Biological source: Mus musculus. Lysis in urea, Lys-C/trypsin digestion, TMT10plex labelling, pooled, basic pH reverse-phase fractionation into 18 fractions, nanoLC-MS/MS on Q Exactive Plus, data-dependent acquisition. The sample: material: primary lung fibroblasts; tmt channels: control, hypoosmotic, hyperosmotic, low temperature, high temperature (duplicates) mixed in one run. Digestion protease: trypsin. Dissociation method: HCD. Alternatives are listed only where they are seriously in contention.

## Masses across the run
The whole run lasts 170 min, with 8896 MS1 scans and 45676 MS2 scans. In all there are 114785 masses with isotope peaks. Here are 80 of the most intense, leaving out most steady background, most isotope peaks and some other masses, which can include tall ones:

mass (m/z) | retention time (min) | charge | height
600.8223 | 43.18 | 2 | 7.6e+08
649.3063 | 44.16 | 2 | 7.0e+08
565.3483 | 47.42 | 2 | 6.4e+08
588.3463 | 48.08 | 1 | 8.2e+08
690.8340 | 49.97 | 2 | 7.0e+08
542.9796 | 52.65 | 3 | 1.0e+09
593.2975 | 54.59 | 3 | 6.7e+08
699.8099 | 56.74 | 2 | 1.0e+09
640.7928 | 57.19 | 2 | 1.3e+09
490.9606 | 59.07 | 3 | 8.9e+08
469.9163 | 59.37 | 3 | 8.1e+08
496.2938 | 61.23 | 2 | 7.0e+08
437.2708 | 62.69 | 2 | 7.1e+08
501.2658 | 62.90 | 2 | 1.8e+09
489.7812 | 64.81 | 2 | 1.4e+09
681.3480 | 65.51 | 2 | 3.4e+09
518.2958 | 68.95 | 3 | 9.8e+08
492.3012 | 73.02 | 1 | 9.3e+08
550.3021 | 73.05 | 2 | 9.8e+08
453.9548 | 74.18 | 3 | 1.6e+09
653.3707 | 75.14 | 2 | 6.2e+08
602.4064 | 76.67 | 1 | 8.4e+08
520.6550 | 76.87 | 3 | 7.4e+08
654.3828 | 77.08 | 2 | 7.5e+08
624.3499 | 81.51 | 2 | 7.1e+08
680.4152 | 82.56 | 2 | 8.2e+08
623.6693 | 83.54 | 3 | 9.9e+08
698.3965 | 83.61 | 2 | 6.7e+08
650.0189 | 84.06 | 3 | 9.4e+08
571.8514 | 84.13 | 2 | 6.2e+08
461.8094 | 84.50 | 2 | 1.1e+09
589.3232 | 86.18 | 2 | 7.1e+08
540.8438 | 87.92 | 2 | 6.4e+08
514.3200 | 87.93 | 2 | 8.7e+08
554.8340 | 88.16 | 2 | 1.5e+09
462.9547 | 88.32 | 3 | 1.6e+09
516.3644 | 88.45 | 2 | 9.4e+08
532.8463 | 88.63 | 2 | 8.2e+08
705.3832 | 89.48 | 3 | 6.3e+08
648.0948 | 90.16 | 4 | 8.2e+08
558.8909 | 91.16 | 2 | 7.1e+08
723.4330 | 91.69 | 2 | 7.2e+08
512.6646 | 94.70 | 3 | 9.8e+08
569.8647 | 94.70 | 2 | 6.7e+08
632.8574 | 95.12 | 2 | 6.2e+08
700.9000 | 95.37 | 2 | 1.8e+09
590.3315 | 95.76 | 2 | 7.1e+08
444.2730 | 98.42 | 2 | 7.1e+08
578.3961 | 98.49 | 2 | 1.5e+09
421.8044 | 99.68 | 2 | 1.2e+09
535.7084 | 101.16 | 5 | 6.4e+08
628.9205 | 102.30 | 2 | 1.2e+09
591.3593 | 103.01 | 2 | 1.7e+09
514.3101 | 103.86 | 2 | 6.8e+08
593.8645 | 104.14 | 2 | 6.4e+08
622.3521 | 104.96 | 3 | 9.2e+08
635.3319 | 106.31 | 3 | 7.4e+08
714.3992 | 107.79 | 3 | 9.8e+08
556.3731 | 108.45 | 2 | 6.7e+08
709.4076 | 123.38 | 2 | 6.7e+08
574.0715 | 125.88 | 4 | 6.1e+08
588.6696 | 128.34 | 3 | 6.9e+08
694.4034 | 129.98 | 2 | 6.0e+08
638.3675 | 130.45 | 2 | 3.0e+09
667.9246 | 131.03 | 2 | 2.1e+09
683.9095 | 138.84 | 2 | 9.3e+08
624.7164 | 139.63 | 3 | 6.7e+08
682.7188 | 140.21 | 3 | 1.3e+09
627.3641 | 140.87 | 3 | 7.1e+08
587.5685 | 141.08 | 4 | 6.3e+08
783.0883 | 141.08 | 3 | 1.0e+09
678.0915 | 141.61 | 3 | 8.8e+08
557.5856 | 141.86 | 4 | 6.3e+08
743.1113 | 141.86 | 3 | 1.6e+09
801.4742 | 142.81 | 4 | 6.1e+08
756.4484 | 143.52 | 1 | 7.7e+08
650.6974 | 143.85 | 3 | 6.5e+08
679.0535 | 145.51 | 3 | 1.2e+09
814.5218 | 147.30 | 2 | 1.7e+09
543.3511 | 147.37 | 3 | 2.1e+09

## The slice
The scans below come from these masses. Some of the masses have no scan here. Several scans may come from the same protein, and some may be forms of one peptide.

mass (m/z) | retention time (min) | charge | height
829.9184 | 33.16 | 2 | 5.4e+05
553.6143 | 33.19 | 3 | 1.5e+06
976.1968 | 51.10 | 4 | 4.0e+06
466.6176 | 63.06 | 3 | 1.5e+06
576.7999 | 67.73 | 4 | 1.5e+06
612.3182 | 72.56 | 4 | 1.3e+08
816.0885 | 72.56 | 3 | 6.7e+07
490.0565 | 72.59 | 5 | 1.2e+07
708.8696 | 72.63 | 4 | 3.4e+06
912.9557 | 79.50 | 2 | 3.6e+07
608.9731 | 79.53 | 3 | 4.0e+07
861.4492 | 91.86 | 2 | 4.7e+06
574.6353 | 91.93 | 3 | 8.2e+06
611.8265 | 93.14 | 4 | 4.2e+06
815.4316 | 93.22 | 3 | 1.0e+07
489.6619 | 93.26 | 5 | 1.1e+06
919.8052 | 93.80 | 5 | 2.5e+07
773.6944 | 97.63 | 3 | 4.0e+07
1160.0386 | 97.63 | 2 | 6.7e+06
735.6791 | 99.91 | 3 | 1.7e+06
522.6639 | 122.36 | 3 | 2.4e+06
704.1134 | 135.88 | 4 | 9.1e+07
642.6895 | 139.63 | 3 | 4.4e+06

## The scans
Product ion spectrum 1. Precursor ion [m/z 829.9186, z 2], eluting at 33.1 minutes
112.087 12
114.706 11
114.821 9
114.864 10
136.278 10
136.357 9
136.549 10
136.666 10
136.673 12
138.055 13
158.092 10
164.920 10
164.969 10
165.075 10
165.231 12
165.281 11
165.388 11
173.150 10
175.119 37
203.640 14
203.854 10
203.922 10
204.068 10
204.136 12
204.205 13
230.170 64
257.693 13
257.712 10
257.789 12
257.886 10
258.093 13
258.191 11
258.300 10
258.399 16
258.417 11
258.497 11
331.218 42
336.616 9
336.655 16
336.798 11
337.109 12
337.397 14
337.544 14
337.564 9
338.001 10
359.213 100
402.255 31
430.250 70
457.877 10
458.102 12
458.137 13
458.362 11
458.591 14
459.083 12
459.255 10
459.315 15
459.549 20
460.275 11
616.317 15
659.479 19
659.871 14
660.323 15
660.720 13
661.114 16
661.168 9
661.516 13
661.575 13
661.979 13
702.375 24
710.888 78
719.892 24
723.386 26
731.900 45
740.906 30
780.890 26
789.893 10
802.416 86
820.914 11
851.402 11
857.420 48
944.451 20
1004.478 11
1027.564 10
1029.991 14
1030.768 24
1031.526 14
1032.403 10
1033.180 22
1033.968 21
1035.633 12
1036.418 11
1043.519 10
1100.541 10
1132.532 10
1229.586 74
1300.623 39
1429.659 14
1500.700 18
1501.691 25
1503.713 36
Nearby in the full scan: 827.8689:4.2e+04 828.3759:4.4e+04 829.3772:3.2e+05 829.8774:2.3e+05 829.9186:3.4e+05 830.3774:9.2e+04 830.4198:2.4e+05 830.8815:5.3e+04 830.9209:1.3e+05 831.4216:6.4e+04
Peak identities: 175.119 y_1; 616.317 y_6; 802.416 y_8; 1004.478 y_10; 1132.532 y_11; 1229.586 y_12; 1300.623 y_13; 359.213 b_1; 430.250 b_2; 857.420 b_6; 944.451 b_7; 1043.519 b_8; 1100.541 b_9; 158.092 y_1-17; 331.218 a_1; 402.255 a_2; 820.914 parent-18(2+); 112.087 imm R-17; 230.170 tag ion
Likeliest peptide: (tmt)-EAPQSDSVGQQAGR, 0.99

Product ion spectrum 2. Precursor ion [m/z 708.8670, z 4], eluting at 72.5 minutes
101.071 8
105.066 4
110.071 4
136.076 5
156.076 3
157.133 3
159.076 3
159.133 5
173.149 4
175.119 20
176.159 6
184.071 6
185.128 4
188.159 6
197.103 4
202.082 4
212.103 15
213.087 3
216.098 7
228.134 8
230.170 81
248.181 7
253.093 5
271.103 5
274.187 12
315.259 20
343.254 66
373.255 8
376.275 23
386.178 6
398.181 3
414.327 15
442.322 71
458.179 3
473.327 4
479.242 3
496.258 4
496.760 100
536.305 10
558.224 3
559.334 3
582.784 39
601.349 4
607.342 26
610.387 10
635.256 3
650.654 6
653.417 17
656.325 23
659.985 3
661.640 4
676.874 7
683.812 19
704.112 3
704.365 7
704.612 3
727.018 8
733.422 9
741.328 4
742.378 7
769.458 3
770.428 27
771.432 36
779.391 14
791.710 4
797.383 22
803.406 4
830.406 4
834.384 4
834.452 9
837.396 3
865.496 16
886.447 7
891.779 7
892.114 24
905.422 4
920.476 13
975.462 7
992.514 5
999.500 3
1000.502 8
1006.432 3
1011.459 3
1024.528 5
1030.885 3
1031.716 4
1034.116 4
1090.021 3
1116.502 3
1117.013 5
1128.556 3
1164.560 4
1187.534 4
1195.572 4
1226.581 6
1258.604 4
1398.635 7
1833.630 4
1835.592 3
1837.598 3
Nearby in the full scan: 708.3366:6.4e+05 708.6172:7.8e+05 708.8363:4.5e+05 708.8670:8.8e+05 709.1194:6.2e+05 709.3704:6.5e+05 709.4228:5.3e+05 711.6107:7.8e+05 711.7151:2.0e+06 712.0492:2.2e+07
Peak identities: 376.275 y_1; 536.305 y_2; 607.342 y_3; 779.391 y_5; 992.514 y_7; 496.760 y_7(2+); 1164.560 y_9; 582.784 y_9(2+); 683.812 y_11(2+); 741.328 y_12(2+); 656.325 y_14(3+); 1090.021 y_16(2+); 727.018 y_16(3+); 1195.572 y_18(2+); 797.383 y_18(3+); 830.406 y_19(3+); 343.254 b_1; 442.322 b_2; 653.417 b_4; 865.496 b_6; 733.422 b_9(2+); 834.452 b_11(2+); 920.476 b_13(2+); 742.378 b_17(3+); 315.259 a_1; 414.327 a_2; 704.112 parent-18(4+); 704.365 parent-17(4+); 212.103 int. PN; 213.087 int. PD; 386.178 int. GDGR; 601.349 int. DQK(tmt); 101.071 imm Q; 230.170 tag ion; 704.612 parent-17(4+) 13C
Likeliest peptide: (tmt)-LVPNPDQK(tmt)DSDGDGRGDAC(cam)K(tmt) isolated at M+1, 0.99

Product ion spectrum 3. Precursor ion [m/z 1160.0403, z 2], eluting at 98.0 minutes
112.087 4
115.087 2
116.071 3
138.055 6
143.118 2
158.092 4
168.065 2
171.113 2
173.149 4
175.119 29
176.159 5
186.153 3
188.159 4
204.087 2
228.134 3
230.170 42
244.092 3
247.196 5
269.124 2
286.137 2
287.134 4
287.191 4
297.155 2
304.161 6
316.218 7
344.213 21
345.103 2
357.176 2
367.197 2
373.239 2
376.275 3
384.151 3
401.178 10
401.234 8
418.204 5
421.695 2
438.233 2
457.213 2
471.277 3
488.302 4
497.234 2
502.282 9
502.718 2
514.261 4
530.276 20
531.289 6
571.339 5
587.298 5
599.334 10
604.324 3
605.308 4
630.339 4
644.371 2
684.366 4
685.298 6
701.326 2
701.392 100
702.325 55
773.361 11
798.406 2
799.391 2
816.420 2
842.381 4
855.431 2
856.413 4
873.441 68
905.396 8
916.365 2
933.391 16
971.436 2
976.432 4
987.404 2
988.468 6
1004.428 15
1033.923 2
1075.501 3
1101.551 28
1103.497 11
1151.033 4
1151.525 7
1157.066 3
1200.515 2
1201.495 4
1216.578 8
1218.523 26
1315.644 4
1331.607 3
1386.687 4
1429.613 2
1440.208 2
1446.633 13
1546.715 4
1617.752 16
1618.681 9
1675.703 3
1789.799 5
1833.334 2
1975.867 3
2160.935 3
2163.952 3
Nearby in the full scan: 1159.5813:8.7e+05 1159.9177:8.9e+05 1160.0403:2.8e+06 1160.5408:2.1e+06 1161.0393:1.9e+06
Peak identities: 175.119 y_1; 304.161 y_2; 418.204 y_3; 531.289 y_4; 644.371 y_5; 701.392 y_6; 816.420 y_7; 873.441 y_8; 988.468 y_9; 1101.551 y_10; 1216.578 y_11; 1315.644 y_12; 1386.687 y_13; 1546.715 y_14; 1617.752 y_15; 1789.799 y_17; 1975.867 y_19; 344.213 b_1; 401.234 b_2; 530.276 b_3; 587.298 b_4; 702.325 b_5; 773.361 b_6; 933.391 b_7; 1004.428 b_8; 1103.497 b_9; 1218.523 b_10; 1331.607 b_11; 1446.633 b_12; 1618.681 b_14; 1675.703 b_15; 158.092 y_1-17; 287.134 y_2-17; 401.178 y_3-17; 514.261 y_4-17; 684.366 y_6-17; 798.406 y_7-18; 799.391 y_7-17; 855.431 y_8-18; 856.413 y_8-17; 971.436 y_9-17; 685.298 b_5-17; 916.365 b_7-17; 987.404 b_8-17; 1200.515 b_10-18; 1201.495 b_10-17; 1429.613 b_12-17; 316.218 a_1; 373.239 a_2; 502.282 a_3; 905.396 a_7; 976.432 a_8; 1075.501 a_9; 1151.033 parent-18(2+); 1151.525 parent-17(2+); 143.118 int. AV-28; 171.113 int. AV; 228.134 int. LN; 244.092 int. NE; 286.137 int. AVD; 345.103 int. DGDG; 357.176 int. LNE; 112.087 imm R-17; 230.170 tag ion
Likeliest peptide: (tmt)-NGEGDAC(cam)AVDIDGDGILNER, 0.99

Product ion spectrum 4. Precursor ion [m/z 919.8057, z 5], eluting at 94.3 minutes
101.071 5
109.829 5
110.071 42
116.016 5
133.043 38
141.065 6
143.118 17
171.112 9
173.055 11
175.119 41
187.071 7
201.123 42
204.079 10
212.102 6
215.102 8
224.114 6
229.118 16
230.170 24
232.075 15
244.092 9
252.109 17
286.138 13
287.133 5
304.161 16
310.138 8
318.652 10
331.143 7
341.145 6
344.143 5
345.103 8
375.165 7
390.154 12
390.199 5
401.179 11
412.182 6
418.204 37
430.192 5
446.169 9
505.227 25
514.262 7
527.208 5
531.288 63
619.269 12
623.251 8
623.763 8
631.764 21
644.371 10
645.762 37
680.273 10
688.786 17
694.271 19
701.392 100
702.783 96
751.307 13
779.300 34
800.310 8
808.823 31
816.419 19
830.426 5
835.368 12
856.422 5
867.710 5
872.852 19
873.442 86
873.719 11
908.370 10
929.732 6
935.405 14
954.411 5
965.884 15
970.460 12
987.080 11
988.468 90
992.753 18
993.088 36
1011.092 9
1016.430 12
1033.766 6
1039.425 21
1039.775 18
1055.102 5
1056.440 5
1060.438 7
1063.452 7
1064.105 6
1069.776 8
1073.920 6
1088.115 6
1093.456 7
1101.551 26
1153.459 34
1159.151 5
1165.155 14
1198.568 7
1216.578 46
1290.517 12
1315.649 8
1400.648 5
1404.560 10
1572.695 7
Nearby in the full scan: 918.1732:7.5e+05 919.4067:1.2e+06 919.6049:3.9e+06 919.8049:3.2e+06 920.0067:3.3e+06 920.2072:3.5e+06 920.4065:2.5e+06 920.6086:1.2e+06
Peak identities: 175.119 y_1; 304.161 y_2; 418.204 y_3; 531.288 y_4; 644.371 y_5; 701.392 y_6; 816.419 y_7; 873.442 y_8; 988.468 y_9; 1101.551 y_10; 1216.578 y_11; 1315.649 y_12; 390.199 b_1; 505.227 b_2; 619.269 b_3; 779.300 b_4; 1039.425 b_6; 1153.459 b_7; 1290.517 b_8; 645.762 b_8(2+); 1404.560 b_9; 702.783 b_9(2+); 751.307 b_10(2+); 808.823 b_11(2+); 872.852 b_12(2+); 908.370 b_13(2+); 965.884 b_14(2+); 1073.920 b_16(2+); 835.368 b_17(3+); 935.405 b_20(3+); 954.411 b_21(3+); 992.753 b_22(3+); 1069.776 b_24(3+); 1093.456 b_25(3+); 287.133 y_2-17; 401.179 y_3-17; 514.262 y_4-17; 856.422 y_8-17; 970.460 y_9-18; 1198.568 y_11-18; 694.271 b_9-17(2+); 800.310 b_11-17(2+); 143.118 int. AV-28; 171.112 int. AV; 173.055 int. GD; 187.071 int. AD; 201.123 int. DI-28; 204.079 int. AC(cam)-28; 212.102 int. NP; 215.102 int. VD; 224.114 int. NH-28; 229.118 int. DI; 232.075 int. AC(cam); 244.092 int. DQ; 252.109 int. NH; 286.138 int. AVD; 331.143 int. C(cam)AV; 341.145 int. PDQ; 344.143 int. DID; 345.103 int. DGDG; 375.165 int. PYN; 412.182 int. PDQA; 446.169 int. C(cam)AVD; 527.208 int. PDQAD; 101.071 imm Q; 110.071 imm H; 133.043 imm C(cam); 230.170 tag ion; 993.088 b_22(3+) 13C
Likeliest peptide: (tmt)-C(cam)DNC(cam)PYNHNPDQADTDK(tmt)NGEGDAC(cam)AVDIDGDGILNER isolated at M+2, 0.85 or (tmt)-C(cam)DNC(cam)PYNHNPDQADTDK(tmt)N(deam)GEGDAC(cam)AVDIDGDGILNER isolated at M+1, 0.10
The extra dalton could be deamidation or an isotope peak.

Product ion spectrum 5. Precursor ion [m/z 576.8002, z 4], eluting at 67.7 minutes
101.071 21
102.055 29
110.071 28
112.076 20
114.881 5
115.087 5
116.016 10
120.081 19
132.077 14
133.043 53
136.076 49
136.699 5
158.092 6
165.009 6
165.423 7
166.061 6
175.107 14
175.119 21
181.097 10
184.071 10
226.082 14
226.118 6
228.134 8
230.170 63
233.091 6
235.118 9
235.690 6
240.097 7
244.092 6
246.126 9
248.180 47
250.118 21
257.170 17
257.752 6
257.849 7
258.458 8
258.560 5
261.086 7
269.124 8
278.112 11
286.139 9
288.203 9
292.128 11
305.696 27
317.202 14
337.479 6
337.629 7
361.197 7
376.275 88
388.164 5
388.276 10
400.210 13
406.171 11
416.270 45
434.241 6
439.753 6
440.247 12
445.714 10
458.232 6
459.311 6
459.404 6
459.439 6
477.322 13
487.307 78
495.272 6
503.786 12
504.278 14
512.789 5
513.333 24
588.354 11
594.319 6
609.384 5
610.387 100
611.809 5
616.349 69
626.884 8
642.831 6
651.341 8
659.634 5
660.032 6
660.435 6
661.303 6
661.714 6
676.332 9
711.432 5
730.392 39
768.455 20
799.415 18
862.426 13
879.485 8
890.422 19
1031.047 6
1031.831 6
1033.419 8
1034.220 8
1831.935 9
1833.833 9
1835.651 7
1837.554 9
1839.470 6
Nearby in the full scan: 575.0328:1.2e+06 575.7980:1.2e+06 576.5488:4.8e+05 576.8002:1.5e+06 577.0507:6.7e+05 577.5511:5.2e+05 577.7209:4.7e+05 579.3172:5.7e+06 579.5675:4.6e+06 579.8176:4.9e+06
Peak identities: 376.275 y_1; 513.333 y_2; 257.170 y_2(2+); 610.387 y_3; 305.696 y_3(2+); 711.432 y_4; 768.455 y_5; 512.789 y_7(2+); 594.319 y_8(2+); 651.341 y_9(2+); 317.202 b_1; 416.270 b_2; 487.307 b_3; 616.349 b_4; 730.392 b_5; 890.422 b_6; 879.485 y_6-17; 439.753 y_6-18(2+); 440.247 y_6-17(2+); 503.786 y_7-18(2+); 504.278 y_7-17(2+); 642.831 y_9-17(2+); 388.276 a_2; 459.311 a_3; 588.354 a_4; 862.426 a_6; 226.082 int. EN-18; 228.134 int. IN; 235.118 int. PH; 244.092 int. EN; 250.118 int. NY-28; 278.112 int. NY; 292.128 int. YQ; 388.164 int. NC(cam)I; 406.171 int. NYQ; 101.071 imm Q; 102.055 imm E; 110.071 imm H; 133.043 imm C(cam); 136.076 imm Y; 230.170 tag ion
Likeliest peptide: (tmt)-SVAENC(cam)INYQQGTPHK(tmt), 0.99

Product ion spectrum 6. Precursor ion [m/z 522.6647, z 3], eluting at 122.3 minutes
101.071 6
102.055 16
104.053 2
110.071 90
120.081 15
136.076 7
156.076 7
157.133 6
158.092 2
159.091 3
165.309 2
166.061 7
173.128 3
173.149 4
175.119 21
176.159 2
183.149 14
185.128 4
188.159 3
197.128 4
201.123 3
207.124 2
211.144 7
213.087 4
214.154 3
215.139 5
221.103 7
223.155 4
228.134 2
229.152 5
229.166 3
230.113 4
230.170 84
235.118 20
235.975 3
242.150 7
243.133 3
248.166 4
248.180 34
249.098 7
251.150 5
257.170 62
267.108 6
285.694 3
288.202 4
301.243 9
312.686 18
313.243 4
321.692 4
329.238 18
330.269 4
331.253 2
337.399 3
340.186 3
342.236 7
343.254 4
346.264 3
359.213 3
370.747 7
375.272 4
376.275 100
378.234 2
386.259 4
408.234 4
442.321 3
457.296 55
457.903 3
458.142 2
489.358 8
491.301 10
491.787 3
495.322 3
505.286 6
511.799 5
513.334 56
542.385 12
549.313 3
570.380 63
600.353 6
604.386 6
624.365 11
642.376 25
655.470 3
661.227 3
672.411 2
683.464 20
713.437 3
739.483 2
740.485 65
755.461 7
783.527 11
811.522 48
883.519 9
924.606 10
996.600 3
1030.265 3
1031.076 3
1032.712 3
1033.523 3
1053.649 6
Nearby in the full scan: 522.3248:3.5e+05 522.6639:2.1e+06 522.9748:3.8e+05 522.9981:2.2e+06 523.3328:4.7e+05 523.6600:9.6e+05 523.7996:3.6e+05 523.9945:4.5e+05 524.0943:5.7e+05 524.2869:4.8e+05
Peak identities: 376.275 y_1; 513.334 y_2; 257.170 y_2(2+); 642.376 y_3; 321.692 y_3(2+); 755.461 y_4; 378.234 y_4(2+); 883.519 y_6; 996.600 y_7; 329.238 b_1; 457.296 b_2; 570.380 b_3; 683.464 b_4; 740.485 b_5; 811.522 b_6; 924.606 b_7; 1053.649 b_8; 495.322 y_2-18; 624.365 y_3-18; 312.686 y_3-18(2+); 301.243 a_1; 542.385 a_3; 655.470 a_4; 783.527 a_6; 157.133 int. AL-28; 185.128 int. AL; 214.154 int. QL-28; 215.139 int. LE-28; 242.150 int. QL; 243.133 int. LE; 249.098 int. EH-18; 267.108 int. EH; 101.071 imm Q; 102.055 imm E; 110.071 imm H; 230.170 tag ion
Likeliest peptide: (tmt)-VQLLGALEHK(tmt), 0.99

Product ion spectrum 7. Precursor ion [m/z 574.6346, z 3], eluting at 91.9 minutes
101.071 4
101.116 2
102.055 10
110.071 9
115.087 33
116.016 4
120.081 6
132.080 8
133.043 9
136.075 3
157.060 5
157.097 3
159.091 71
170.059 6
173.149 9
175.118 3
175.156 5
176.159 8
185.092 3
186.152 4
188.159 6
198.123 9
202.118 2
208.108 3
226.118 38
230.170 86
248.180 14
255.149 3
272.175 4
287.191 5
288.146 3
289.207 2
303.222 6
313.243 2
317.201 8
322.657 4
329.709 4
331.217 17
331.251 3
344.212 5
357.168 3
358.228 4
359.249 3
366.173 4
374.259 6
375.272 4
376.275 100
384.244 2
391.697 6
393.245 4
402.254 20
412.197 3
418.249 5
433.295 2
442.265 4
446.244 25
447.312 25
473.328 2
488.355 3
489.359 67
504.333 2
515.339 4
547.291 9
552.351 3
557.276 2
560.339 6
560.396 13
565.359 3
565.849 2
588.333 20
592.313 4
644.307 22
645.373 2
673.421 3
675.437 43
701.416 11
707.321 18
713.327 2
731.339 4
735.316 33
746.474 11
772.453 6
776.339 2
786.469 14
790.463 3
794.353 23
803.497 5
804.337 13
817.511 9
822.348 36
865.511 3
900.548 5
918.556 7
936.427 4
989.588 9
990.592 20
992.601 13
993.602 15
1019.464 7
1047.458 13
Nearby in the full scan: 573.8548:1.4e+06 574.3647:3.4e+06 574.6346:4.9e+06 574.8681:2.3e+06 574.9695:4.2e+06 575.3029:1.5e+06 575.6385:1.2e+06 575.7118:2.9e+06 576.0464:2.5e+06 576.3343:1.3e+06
Peak identities: 376.275 y_1; 489.359 y_2; 675.437 y_3; 803.497 y_4; 402.254 y_4(2+); 900.548 y_5; 317.201 b_1; 446.244 b_2; 735.316 b_4; 822.348 b_5; 1047.458 b_7; 359.249 y_1-17; 329.709 y_3-17(2+); 786.469 y_4-17; 442.265 y_5-17(2+); 557.276 b_3-18; 804.337 b_5-18; 289.207 a_1; 418.249 a_2; 547.291 a_3; 707.321 a_4; 794.353 a_5; 1019.464 a_7; 157.097 int. SP-28; 185.092 int. SP; 198.123 int. PQ-28; 226.118 int. PQ; 412.197 int. PQW; 101.071 imm Q; 102.055 imm E; 133.043 imm C(cam); 159.091 imm W; 230.170 tag ion
Likeliest peptide: (tmt)-SEEC(cam)SPQWLK(tmt), 0.99

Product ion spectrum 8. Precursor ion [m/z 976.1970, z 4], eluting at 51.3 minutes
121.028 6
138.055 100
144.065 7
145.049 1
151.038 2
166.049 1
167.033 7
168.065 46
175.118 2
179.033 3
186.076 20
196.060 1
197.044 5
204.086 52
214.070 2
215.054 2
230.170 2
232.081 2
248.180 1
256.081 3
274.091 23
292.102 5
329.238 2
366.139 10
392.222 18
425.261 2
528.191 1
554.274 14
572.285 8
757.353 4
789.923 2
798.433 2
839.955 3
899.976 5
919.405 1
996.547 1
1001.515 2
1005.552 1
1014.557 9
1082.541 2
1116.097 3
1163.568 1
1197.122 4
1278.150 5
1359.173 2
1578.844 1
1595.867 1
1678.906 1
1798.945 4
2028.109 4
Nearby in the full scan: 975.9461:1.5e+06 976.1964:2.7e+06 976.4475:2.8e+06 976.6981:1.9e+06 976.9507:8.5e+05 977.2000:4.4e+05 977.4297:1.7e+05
Peak identities: 175.118 y_1; 425.261 y_3; 329.238 b_1; 138.055 ox HexNAc fragment; 144.065 ox HexNAc fragment; 168.065 ox HexNAc-2H2O; 186.076 ox HexNAc-H2O; 204.086 ox HexNAc; 366.139 ox HexHexNAc; 528.191 ox Hex2HexNAc; 798.433 Y0(2+); 899.976 Y1(2+); 1001.515 Y2(2+); 1082.541 Y3(2+); 1163.568 Y4(2+); 1595.867 Y0; 1798.945 Y1; 230.170 tag ion
Likeliest peptide: (tmt)-VVNSTTGPGEHLR with an N-glycan of about 2305 Da, composition not settled, taking the precursor as the M+1 isotope peak, 0.90

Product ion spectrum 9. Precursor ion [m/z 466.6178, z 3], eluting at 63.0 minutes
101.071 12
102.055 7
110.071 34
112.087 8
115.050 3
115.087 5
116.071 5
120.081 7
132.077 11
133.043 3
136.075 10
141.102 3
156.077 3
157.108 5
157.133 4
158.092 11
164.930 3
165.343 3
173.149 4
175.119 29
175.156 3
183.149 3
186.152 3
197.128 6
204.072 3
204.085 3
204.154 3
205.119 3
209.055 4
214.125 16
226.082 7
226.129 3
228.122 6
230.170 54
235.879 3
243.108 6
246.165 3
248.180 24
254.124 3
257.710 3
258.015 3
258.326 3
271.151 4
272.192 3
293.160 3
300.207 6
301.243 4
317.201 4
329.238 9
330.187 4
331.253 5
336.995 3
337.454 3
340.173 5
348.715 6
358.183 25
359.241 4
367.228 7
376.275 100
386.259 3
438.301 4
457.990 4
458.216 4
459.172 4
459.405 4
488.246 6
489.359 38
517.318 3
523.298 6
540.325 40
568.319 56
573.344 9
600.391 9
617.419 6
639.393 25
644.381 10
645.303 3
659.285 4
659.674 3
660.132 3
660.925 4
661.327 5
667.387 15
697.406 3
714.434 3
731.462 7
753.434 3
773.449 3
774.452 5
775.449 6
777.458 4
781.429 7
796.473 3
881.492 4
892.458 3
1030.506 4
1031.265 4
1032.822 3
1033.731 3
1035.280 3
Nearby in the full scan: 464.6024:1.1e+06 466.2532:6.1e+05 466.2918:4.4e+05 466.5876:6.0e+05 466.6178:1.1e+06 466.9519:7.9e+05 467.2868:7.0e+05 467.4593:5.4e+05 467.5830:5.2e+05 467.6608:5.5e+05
Peak identities: 376.275 y_1; 489.359 y_2; 617.419 y_3; 731.462 y_4; 271.151 b_2; 358.183 b_3; 228.122 b_4(2+); 568.319 b_5; 667.387 b_6; 781.429 b_7; 600.391 y_3-17; 714.434 y_4-17; 254.124 b_2-17; 340.173 b_3-18; 892.458 b_8-17; 330.187 a_3; 540.325 a_5; 639.393 a_6; 753.434 a_7; 101.071 imm Q; 112.087 imm R-17; 230.170 tag ion
Likeliest peptide: RNSPLVNQLK(tmt), 0.99

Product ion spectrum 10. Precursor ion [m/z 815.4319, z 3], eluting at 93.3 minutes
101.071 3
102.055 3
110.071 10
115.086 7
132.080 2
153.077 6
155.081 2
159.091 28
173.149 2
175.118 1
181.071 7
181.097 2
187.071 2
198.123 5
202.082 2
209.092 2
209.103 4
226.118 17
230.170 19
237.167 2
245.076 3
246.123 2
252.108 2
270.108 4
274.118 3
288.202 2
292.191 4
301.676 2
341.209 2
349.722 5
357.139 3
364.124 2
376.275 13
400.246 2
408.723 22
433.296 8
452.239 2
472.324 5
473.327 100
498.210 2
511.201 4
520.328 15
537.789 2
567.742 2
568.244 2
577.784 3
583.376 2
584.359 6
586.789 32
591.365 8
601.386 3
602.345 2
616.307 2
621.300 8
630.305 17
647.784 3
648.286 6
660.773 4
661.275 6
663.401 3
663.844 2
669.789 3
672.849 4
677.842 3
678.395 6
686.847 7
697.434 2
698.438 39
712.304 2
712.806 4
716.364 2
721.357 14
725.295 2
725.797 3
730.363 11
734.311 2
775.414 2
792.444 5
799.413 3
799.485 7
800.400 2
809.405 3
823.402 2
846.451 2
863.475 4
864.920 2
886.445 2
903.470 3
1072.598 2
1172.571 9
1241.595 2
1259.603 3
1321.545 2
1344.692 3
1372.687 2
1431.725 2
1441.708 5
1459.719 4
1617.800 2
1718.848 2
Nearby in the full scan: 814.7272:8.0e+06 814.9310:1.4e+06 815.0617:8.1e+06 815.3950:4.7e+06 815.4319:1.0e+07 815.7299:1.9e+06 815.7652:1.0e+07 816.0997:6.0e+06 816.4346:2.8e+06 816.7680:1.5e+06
Peak identities: 376.275 y_1; 473.327 y_2; 237.167 y_2(2+); 601.386 y_3; 698.438 y_4; 349.722 y_4(2+); 799.485 y_5; 400.246 y_5(2+); 1072.598 y_7; 602.345 b_3; 301.676 b_3(2+); 408.723 b_5(2+); 903.470 b_6; 452.239 b_6(2+); 1172.571 b_9; 586.789 b_9(2+); 1259.603 b_10; 630.305 b_10(2+); 1372.687 b_11; 686.847 b_11(2+); 1459.719 b_12; 730.363 b_12(2+); 823.402 b_13(2+); 583.376 y_3-18; 584.359 y_3-17; 341.209 y_4-17(2+); 799.413 b_5-17; 886.445 b_6-17; 577.784 b_9-18(2+); 1241.595 b_10-18; 621.300 b_10-18(2+); 677.842 b_11-18(2+); 1441.708 b_12-18; 721.357 b_12-18(2+); 864.920 b_14-18(2+); 1344.692 a_11; 1431.725 a_12; 155.081 int. PG; 198.123 int. PQ-28; 226.118 int. PQ; 246.123 int. SW-28; 270.108 int. PGD; 274.118 int. SW; 357.139 int. DSPG; 101.071 imm Q; 102.055 imm E; 159.091 imm W; 230.170 tag ion
Likeliest peptide: (tmt)-RSEVDSPGDSLSWTPQPK(tmt), 0.99

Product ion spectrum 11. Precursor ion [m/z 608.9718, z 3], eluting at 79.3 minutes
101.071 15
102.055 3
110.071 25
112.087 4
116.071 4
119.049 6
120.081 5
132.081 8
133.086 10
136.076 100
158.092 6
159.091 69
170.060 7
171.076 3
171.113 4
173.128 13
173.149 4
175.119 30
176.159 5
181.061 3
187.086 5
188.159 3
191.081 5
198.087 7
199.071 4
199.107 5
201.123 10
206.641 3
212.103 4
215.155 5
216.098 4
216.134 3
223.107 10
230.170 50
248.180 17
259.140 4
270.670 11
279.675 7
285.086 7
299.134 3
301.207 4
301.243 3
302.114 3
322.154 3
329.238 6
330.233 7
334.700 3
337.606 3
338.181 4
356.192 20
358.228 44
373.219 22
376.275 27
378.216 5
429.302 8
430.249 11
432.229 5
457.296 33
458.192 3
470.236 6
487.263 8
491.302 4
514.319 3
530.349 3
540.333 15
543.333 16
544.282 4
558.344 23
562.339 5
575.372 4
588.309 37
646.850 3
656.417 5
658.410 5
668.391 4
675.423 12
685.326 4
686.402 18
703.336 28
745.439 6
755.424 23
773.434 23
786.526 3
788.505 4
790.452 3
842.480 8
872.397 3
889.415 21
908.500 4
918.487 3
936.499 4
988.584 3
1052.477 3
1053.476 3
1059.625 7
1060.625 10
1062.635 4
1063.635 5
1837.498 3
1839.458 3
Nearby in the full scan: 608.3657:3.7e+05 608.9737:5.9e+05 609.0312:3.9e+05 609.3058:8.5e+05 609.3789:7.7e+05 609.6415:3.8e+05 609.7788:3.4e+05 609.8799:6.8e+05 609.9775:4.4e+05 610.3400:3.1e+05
Peak identities: 175.119 y_1; 373.219 y_3; 487.263 y_4; 588.309 y_5; 703.336 y_6; 889.415 y_7; 1052.477 y_8; 358.228 b_1; 457.296 b_2; 558.344 b_3; 686.402 b_4; 773.434 b_5; 936.499 b_6; 158.092 y_1-17; 259.140 y_2-17; 356.192 y_3-17; 470.236 y_4-17; 685.326 y_6-18; 540.333 b_3-18; 668.391 b_4-18; 755.424 b_5-18; 918.487 b_6-18; 330.233 a_1; 429.302 a_2; 530.349 a_3; 658.410 a_4; 745.439 a_5; 908.500 a_6; 171.113 int. PT-28; 173.128 int. VT-28; 198.087 int. QS-18; 199.107 int. PT; 201.123 int. VT; 212.103 int. NP; 216.098 int. QS; 302.114 int. WD; 101.071 imm Q; 112.087 imm R-17; 136.076 imm Y; 159.091 imm W; 230.170 tag ion; 1053.476 y_8 13C
Likeliest peptide: (tmt)-QVTQSYWDTNPTR, 0.99

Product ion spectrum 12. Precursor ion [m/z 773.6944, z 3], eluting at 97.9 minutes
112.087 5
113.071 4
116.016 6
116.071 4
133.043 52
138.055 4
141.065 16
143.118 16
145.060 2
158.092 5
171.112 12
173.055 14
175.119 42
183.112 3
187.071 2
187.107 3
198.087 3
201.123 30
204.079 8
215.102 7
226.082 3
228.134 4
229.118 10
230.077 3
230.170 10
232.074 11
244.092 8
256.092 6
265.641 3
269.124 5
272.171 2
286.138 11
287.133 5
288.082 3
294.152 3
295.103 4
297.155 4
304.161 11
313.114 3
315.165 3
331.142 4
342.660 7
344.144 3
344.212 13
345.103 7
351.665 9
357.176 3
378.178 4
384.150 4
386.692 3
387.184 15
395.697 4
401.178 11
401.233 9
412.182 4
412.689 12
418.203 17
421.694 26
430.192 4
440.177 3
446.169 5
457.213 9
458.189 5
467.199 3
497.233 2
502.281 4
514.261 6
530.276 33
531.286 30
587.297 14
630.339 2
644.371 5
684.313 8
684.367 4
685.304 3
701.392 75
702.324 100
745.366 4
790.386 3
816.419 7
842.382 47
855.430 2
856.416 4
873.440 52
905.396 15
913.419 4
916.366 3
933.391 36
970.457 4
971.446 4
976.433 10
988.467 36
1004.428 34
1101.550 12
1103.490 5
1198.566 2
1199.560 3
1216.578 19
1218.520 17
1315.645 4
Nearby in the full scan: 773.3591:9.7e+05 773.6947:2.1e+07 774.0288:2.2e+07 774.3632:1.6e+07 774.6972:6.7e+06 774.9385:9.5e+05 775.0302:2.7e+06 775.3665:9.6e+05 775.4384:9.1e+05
The same neutral mass as scan 3, at another charge and at about the same time. Shared peaks include scan 3's y_5, y_6, y_7, y_8, y_9, y_10, y_11 and y_12.
Peak identities: 175.119 y_1; 304.161 y_2; 418.203 y_3; 531.286 y_4; 644.371 y_5; 701.392 y_6; 816.419 y_7; 873.440 y_8; 988.467 y_9; 1101.550 y_10; 1216.578 y_11; 1315.645 y_12; 344.212 b_1; 401.233 b_2; 530.276 b_3; 587.297 b_4; 702.324 b_5; 933.391 b_7; 1004.428 b_8; 1103.490 b_9; 1218.520 b_10; 158.092 y_1-17; 287.133 y_2-17; 401.178 y_3-17; 514.261 y_4-17; 684.367 y_6-17; 855.430 y_8-18; 856.416 y_8-17; 970.457 y_9-18; 971.446 y_9-17; 1198.566 y_11-18; 1199.560 y_11-17; 684.313 b_5-18; 685.304 b_5-17; 916.366 b_7-17; 502.281 a_3; 905.396 a_7; 976.433 a_8; 143.118 int. AV-28; 145.060 int. GD-28; 171.112 int. AV; 173.055 int. GD; 187.071 int. GE; 187.107 int. VD-28; 201.123 int. DI-28; 204.079 int. AC(cam)-28; 215.102 int. VD; 226.082 int. NE-18; 228.134 int. LN; 229.118 int. DI; 230.077 int. GDG; 232.074 int. AC(cam); 244.092 int. NE; 286.138 int. AVD; 288.082 int. DGD; 331.142 int. C(cam)AV; 344.144 int. DID; 345.103 int. DGDG; 357.176 int. LNE; 446.169 int. C(cam)AVD; 112.087 imm R-17; 133.043 imm C(cam); 230.170 tag ion
Likeliest peptide: (tmt)-NGEGDAC(cam)AVDIDGDGILNER, 0.99

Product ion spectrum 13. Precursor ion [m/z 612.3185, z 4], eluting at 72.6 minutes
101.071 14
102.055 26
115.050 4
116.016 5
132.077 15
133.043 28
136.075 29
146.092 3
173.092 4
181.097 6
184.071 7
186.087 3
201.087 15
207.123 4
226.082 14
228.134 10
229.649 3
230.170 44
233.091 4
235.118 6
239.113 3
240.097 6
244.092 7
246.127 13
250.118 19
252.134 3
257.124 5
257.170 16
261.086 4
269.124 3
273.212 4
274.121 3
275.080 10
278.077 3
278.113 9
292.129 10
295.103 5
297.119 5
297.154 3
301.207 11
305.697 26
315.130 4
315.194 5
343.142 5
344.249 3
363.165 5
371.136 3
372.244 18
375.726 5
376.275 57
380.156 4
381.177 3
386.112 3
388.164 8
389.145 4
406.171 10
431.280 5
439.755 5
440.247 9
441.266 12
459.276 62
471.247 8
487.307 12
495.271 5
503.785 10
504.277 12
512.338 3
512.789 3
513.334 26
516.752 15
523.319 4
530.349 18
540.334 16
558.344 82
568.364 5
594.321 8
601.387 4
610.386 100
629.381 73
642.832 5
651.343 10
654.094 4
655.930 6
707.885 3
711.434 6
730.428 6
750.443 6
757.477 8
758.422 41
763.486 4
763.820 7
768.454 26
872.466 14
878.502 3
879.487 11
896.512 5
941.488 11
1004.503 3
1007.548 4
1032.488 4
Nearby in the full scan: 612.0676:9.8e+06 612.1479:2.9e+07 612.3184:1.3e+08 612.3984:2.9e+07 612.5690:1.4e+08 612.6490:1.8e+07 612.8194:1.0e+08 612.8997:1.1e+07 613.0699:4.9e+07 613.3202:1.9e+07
Compared with scan 5, the neutral mass is about 142.07 Da heavier. Shared peaks include scan 5's y_2(2+), y_3, y_3(2+), y_4, y_5, y_7(2+), y_8(2+) and y_9(2+). Moved by the same mass: that scan's b_1 to 459.276 (b_3 here), b_2 to 558.344 (b_4 here), b_3 to 629.381 (b_5 here), b_4 to 758.422 (b_6 here), b_5 to 872.466 (b_7 here).
Peak identities: 376.275 y_1; 513.334 y_2; 257.170 y_2(2+); 610.386 y_3; 305.697 y_3(2+); 711.434 y_4; 768.454 y_5; 896.512 y_6; 512.789 y_7(2+); 594.321 y_8(2+); 651.343 y_9(2+); 707.885 y_10(2+); 301.207 b_1; 372.244 b_2; 459.276 b_3; 558.344 b_4; 629.381 b_5; 758.422 b_6; 872.466 b_7; 1032.488 b_8; 750.443 y_5-18; 375.726 y_5-18(2+); 878.502 y_6-18; 879.487 y_6-17; 439.755 y_6-18(2+); 440.247 y_6-17(2+); 1007.548 y_7-17; 503.785 y_7-18(2+); 504.277 y_7-17(2+); 642.832 y_9-17(2+); 441.266 b_3-18; 540.334 b_4-18; 273.212 a_1; 344.249 a_2; 431.280 a_3; 530.349 a_4; 601.387 a_5; 730.428 a_6; 1004.503 a_8; 173.092 int. AE-28; 186.087 int. QG; 201.087 int. AE; 207.123 int. PH-28; 226.082 int. EN-18; 228.134 int. IN; 235.118 int. PH; 244.092 int. EN; 246.127 int. C(cam)I-28; 250.118 int. NY-28; 257.124 int. QQ; 274.121 int. C(cam)I; 275.080 int. NC(cam); 278.113 int. NY; 292.129 int. YQ; 297.119 int. AEN-18; 315.130 int. AEN; 388.164 int. NC(cam)I; 406.171 int. NYQ; 101.071 imm Q; 102.055 imm E; 133.043 imm C(cam); 136.075 imm Y; 230.170 tag ion
Likeliest peptide: (tmt)-AASVAENC(cam)INYQQGTPHK(tmt), 0.99

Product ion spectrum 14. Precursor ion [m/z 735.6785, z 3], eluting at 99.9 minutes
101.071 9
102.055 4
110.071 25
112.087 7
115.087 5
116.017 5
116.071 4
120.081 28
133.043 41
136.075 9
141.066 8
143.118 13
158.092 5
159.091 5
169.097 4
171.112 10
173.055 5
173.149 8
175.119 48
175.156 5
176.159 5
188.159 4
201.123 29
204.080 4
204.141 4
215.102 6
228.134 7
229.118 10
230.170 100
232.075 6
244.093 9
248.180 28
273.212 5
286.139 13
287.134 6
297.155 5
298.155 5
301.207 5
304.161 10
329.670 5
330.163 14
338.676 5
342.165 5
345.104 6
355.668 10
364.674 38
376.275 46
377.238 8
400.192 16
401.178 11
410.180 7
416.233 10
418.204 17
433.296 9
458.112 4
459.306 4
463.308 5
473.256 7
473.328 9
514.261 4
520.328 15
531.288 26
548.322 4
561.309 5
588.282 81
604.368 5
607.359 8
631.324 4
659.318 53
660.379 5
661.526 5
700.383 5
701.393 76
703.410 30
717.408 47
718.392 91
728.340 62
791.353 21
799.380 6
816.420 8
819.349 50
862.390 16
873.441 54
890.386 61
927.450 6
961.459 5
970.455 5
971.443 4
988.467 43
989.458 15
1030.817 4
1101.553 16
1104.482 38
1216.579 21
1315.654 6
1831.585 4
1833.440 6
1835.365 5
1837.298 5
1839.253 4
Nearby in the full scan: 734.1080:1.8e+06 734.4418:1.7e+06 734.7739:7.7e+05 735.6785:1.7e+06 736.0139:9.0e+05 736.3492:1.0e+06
Compared with scan 12, this peptide measures about 114.05 Da lighter. Shared peaks include that scan's y_4, y_6, y_7, y_8, y_9, y_10, y_11 and y_12. Shifted by that mass: that scan's b_3 to 416.233 (b_2 here), b_4 to 473.256 (b_3 here), b_5 to 588.282 (b_4 here), b_7 to 819.349 (b_6 here), b_8 to 890.386 (b_7 here).
Peak identities: 175.119 y_1; 304.161 y_2; 418.204 y_3; 531.288 y_4; 701.393 y_6; 816.420 y_7; 873.441 y_8; 988.467 y_9; 1101.553 y_10; 1216.579 y_11; 1315.654 y_12; 416.233 b_2; 473.256 b_3; 588.282 b_4; 659.318 b_5; 819.349 b_6; 890.386 b_7; 989.458 b_8; 1104.482 b_9; 158.092 y_1-17; 287.134 y_2-17; 400.192 y_3-18; 401.178 y_3-17; 514.261 y_4-17; 970.455 y_9-18; 971.443 b_8-18; 631.324 a_5; 791.353 a_6; 862.390 a_7; 961.459 a_8; 143.118 int. AV-28; 171.112 int. AV; 173.055 int. GD; 201.123 int. DI-28; 204.080 int. AC(cam)-28; 215.102 int. VD; 228.134 int. LN; 229.118 int. DI; 232.075 int. AC(cam); 244.093 int. NE; 286.139 int. AVD; 345.104 int. DGDG; 102.055 imm E; 112.087 imm R-17; 133.043 imm C(cam); 230.170 tag ion
Likeliest peptide: (tmt)-GEGDAC(cam)AVDIDGDGILNER, 0.99

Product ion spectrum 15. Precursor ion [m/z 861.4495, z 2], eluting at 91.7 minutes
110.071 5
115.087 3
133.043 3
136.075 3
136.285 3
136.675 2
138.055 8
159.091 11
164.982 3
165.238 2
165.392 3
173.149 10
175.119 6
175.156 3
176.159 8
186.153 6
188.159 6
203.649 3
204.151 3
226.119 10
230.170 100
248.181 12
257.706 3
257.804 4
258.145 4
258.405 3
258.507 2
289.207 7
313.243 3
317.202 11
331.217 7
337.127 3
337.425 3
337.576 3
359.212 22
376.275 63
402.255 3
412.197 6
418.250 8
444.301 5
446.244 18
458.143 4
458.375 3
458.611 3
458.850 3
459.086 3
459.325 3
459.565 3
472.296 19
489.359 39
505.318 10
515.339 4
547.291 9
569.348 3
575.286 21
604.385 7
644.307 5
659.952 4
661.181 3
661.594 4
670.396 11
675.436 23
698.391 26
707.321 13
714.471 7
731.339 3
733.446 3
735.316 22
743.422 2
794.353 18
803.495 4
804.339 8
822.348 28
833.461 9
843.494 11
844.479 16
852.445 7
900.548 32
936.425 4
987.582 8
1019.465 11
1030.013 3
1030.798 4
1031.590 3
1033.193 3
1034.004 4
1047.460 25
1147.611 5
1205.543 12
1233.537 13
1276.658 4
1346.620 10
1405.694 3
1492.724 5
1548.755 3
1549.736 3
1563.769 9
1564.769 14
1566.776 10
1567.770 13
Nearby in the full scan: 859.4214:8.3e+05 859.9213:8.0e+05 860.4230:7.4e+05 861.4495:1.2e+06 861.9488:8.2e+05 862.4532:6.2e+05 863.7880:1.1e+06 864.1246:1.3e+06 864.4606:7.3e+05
Same neutral mass as scan 7, in a different charge state and at about the same time. Recurring here: scan 7's b_4, b_5, b_7, y_1, y_2, y_3, y_4 and y_5.
Peak identities: 376.275 y_1; 489.359 y_2; 675.436 y_3; 803.495 y_4; 900.548 y_5; 987.582 y_6; 1147.611 y_7; 1276.658 y_8; 1405.694 y_9; 317.202 b_1; 446.244 b_2; 575.286 b_3; 735.316 b_4; 822.348 b_5; 1047.460 b_7; 1233.537 b_8; 1346.620 b_9; 804.339 b_5-18; 289.207 a_1; 418.250 a_2; 547.291 a_3; 707.321 a_4; 794.353 a_5; 1019.465 a_7; 1205.543 a_8; 852.445 parent-18(2+); 412.197 int. PQW; 133.043 imm C(cam); 159.091 imm W; 230.170 tag ion
Likeliest peptide: (tmt)-SEEC(cam)SPQWLK(tmt), 0.99

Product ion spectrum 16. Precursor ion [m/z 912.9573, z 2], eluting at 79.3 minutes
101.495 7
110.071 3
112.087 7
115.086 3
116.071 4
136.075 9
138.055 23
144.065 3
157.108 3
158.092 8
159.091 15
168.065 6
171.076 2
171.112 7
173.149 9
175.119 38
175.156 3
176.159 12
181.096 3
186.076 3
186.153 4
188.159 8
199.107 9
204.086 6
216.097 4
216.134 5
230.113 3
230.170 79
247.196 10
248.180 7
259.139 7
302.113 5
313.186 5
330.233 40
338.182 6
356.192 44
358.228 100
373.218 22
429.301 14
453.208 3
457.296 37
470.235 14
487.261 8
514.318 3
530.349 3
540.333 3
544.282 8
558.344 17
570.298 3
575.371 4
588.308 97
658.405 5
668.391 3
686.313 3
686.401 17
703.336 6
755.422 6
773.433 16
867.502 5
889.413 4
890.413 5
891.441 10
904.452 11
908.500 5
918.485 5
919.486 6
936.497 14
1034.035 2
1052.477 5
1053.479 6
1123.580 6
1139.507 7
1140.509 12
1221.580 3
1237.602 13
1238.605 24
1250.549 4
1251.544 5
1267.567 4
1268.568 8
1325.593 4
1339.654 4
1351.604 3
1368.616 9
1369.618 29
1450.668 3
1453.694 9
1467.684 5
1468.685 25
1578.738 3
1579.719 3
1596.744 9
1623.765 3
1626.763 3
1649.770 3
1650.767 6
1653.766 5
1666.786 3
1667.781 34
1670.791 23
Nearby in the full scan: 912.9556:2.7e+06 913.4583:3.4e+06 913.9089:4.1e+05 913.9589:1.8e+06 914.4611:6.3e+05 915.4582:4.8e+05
Same neutral mass as scan 11, at another charge and at about the same time. The peaks in common include that scan's b_6, y_1, y_3, y_4, y_5, y_6, y_7 and y_8.
Peak identities: 175.119 y_1; 373.218 y_3; 487.261 y_4; 588.308 y_5; 703.336 y_6; 889.413 y_7; 1052.477 y_8; 1139.507 y_9; 1267.567 y_10; 1368.616 y_11; 1467.684 y_12; 358.228 b_1; 457.296 b_2; 558.344 b_3; 686.401 b_4; 773.433 b_5; 936.497 b_6; 1237.602 b_8; 157.108 y_1-18; 158.092 y_1-17; 259.139 y_2-17; 356.192 y_3-17; 470.235 y_4-17; 570.298 y_5-18; 686.313 y_6-17; 1250.549 y_10-17; 1450.668 y_12-17; 540.333 b_3-18; 668.391 b_4-18; 755.422 b_5-18; 918.485 b_6-18; 330.233 a_1; 429.301 a_2; 530.349 a_3; 658.405 a_4; 908.500 a_6; 171.112 int. PT-28; 181.096 int. PT-18; 199.107 int. PT; 216.097 int. QS; 230.113 int. TQ; 302.113 int. WD; 112.087 imm R-17; 136.075 imm Y; 159.091 imm W; 230.170 tag ion; 890.413 y_7 13C; 919.486 b_6-18 13C; 1053.479 y_8 13C; 1251.544 y_10-17 13C
Likeliest peptide: (tmt)-QVTQSYWDTNPTR, 0.99

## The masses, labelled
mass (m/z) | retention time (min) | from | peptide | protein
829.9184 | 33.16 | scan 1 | (tmt)-EAPQSDSVGQQAGR | RIKEN cDNA 2900026A02 gene (A0A1B0GR85)
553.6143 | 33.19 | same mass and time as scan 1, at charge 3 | (tmt)-EAPQSDSVGQQAGR | RIKEN cDNA 2900026A02 gene (A0A1B0GR85)
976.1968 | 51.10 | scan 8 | (tmt)-VVNSTTGPGEHLR, glycosylated (about 2305 Da of glycan, composition uncertain), taking the precursor as the M+1 isotope peak | Thbs1
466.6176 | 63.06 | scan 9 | RNSPLVNQLK(tmt) | RIKEN cDNA 2900026A02 gene (A0A1B0GR85)
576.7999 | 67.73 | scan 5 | (tmt)-SVAENC(cam)INYQQGTPHK(tmt) | Lxn
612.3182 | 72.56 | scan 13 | (tmt)-AASVAENC(cam)INYQQGTPHK(tmt) | Lxn
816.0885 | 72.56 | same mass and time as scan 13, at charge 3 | (tmt)-AASVAENC(cam)INYQQGTPHK(tmt) | Lxn
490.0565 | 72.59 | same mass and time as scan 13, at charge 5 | (tmt)-AASVAENC(cam)INYQQGTPHK(tmt) | Lxn
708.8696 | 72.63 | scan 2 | (tmt)-LVPNPDQK(tmt)DSDGDGRGDAC(cam)K(tmt) isolated at M+1 | Thbs1
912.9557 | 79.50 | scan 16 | (tmt)-QVTQSYWDTNPTR | Thbs1
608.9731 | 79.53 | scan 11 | (tmt)-QVTQSYWDTNPTR | Thbs1
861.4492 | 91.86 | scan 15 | (tmt)-SEEC(cam)SPQWLK(tmt) | RIKEN cDNA 2900026A02 gene (A0A1B0GR85)
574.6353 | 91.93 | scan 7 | (tmt)-SEEC(cam)SPQWLK(tmt) | RIKEN cDNA 2900026A02 gene (A0A1B0GR85)
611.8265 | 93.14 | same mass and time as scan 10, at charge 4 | (tmt)-RSEVDSPGDSLSWTPQPK(tmt) | RIKEN cDNA 2900026A02 gene (A0A1B0GR85)
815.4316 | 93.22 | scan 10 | (tmt)-RSEVDSPGDSLSWTPQPK(tmt) | RIKEN cDNA 2900026A02 gene (A0A1B0GR85)
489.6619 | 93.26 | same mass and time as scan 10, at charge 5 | (tmt)-RSEVDSPGDSLSWTPQPK(tmt) | RIKEN cDNA 2900026A02 gene (A0A1B0GR85)
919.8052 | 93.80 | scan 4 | (tmt)-C(cam)DNC(cam)PYNHNPDQADTDK(tmt)NGEGDAC(cam)AVDIDGDGILNER isolated at M+2 | Thbs1
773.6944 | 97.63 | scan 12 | (tmt)-NGEGDAC(cam)AVDIDGDGILNER | Thbs1
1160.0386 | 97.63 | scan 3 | (tmt)-NGEGDAC(cam)AVDIDGDGILNER | Thbs1
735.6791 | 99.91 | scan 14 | (tmt)-GEGDAC(cam)AVDIDGDGILNER | Thbs1
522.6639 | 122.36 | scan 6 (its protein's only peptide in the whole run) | (tmt)-VQLLGALEHK(tmt) | Piga (rests on one peptide)
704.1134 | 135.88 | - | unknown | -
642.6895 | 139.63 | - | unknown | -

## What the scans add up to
- Scans 1, 7, 9, 10 and 15: 4 peptides of RIKEN cDNA 2900026A02 gene (2900026A02Rik, A0A1B0GR85). These scans cover residues 1222-1235, 1471-1480, 1700-1717 and 1743-1752 of its 1767 residues.
- Scans 2, 3, 4, 8, 11, 12, 14 and 16: 6 peptides of Thrombospondin-1 (Thbs1, P35441). These scans cover residues 774-810, 912-931, 1042-1054 and 1065-1077 of its 1170 residues.
- Scans 5 and 13: 2 peptides of Latexin (Lxn, P70202). These scans cover residues 13-30 of its 222 residues.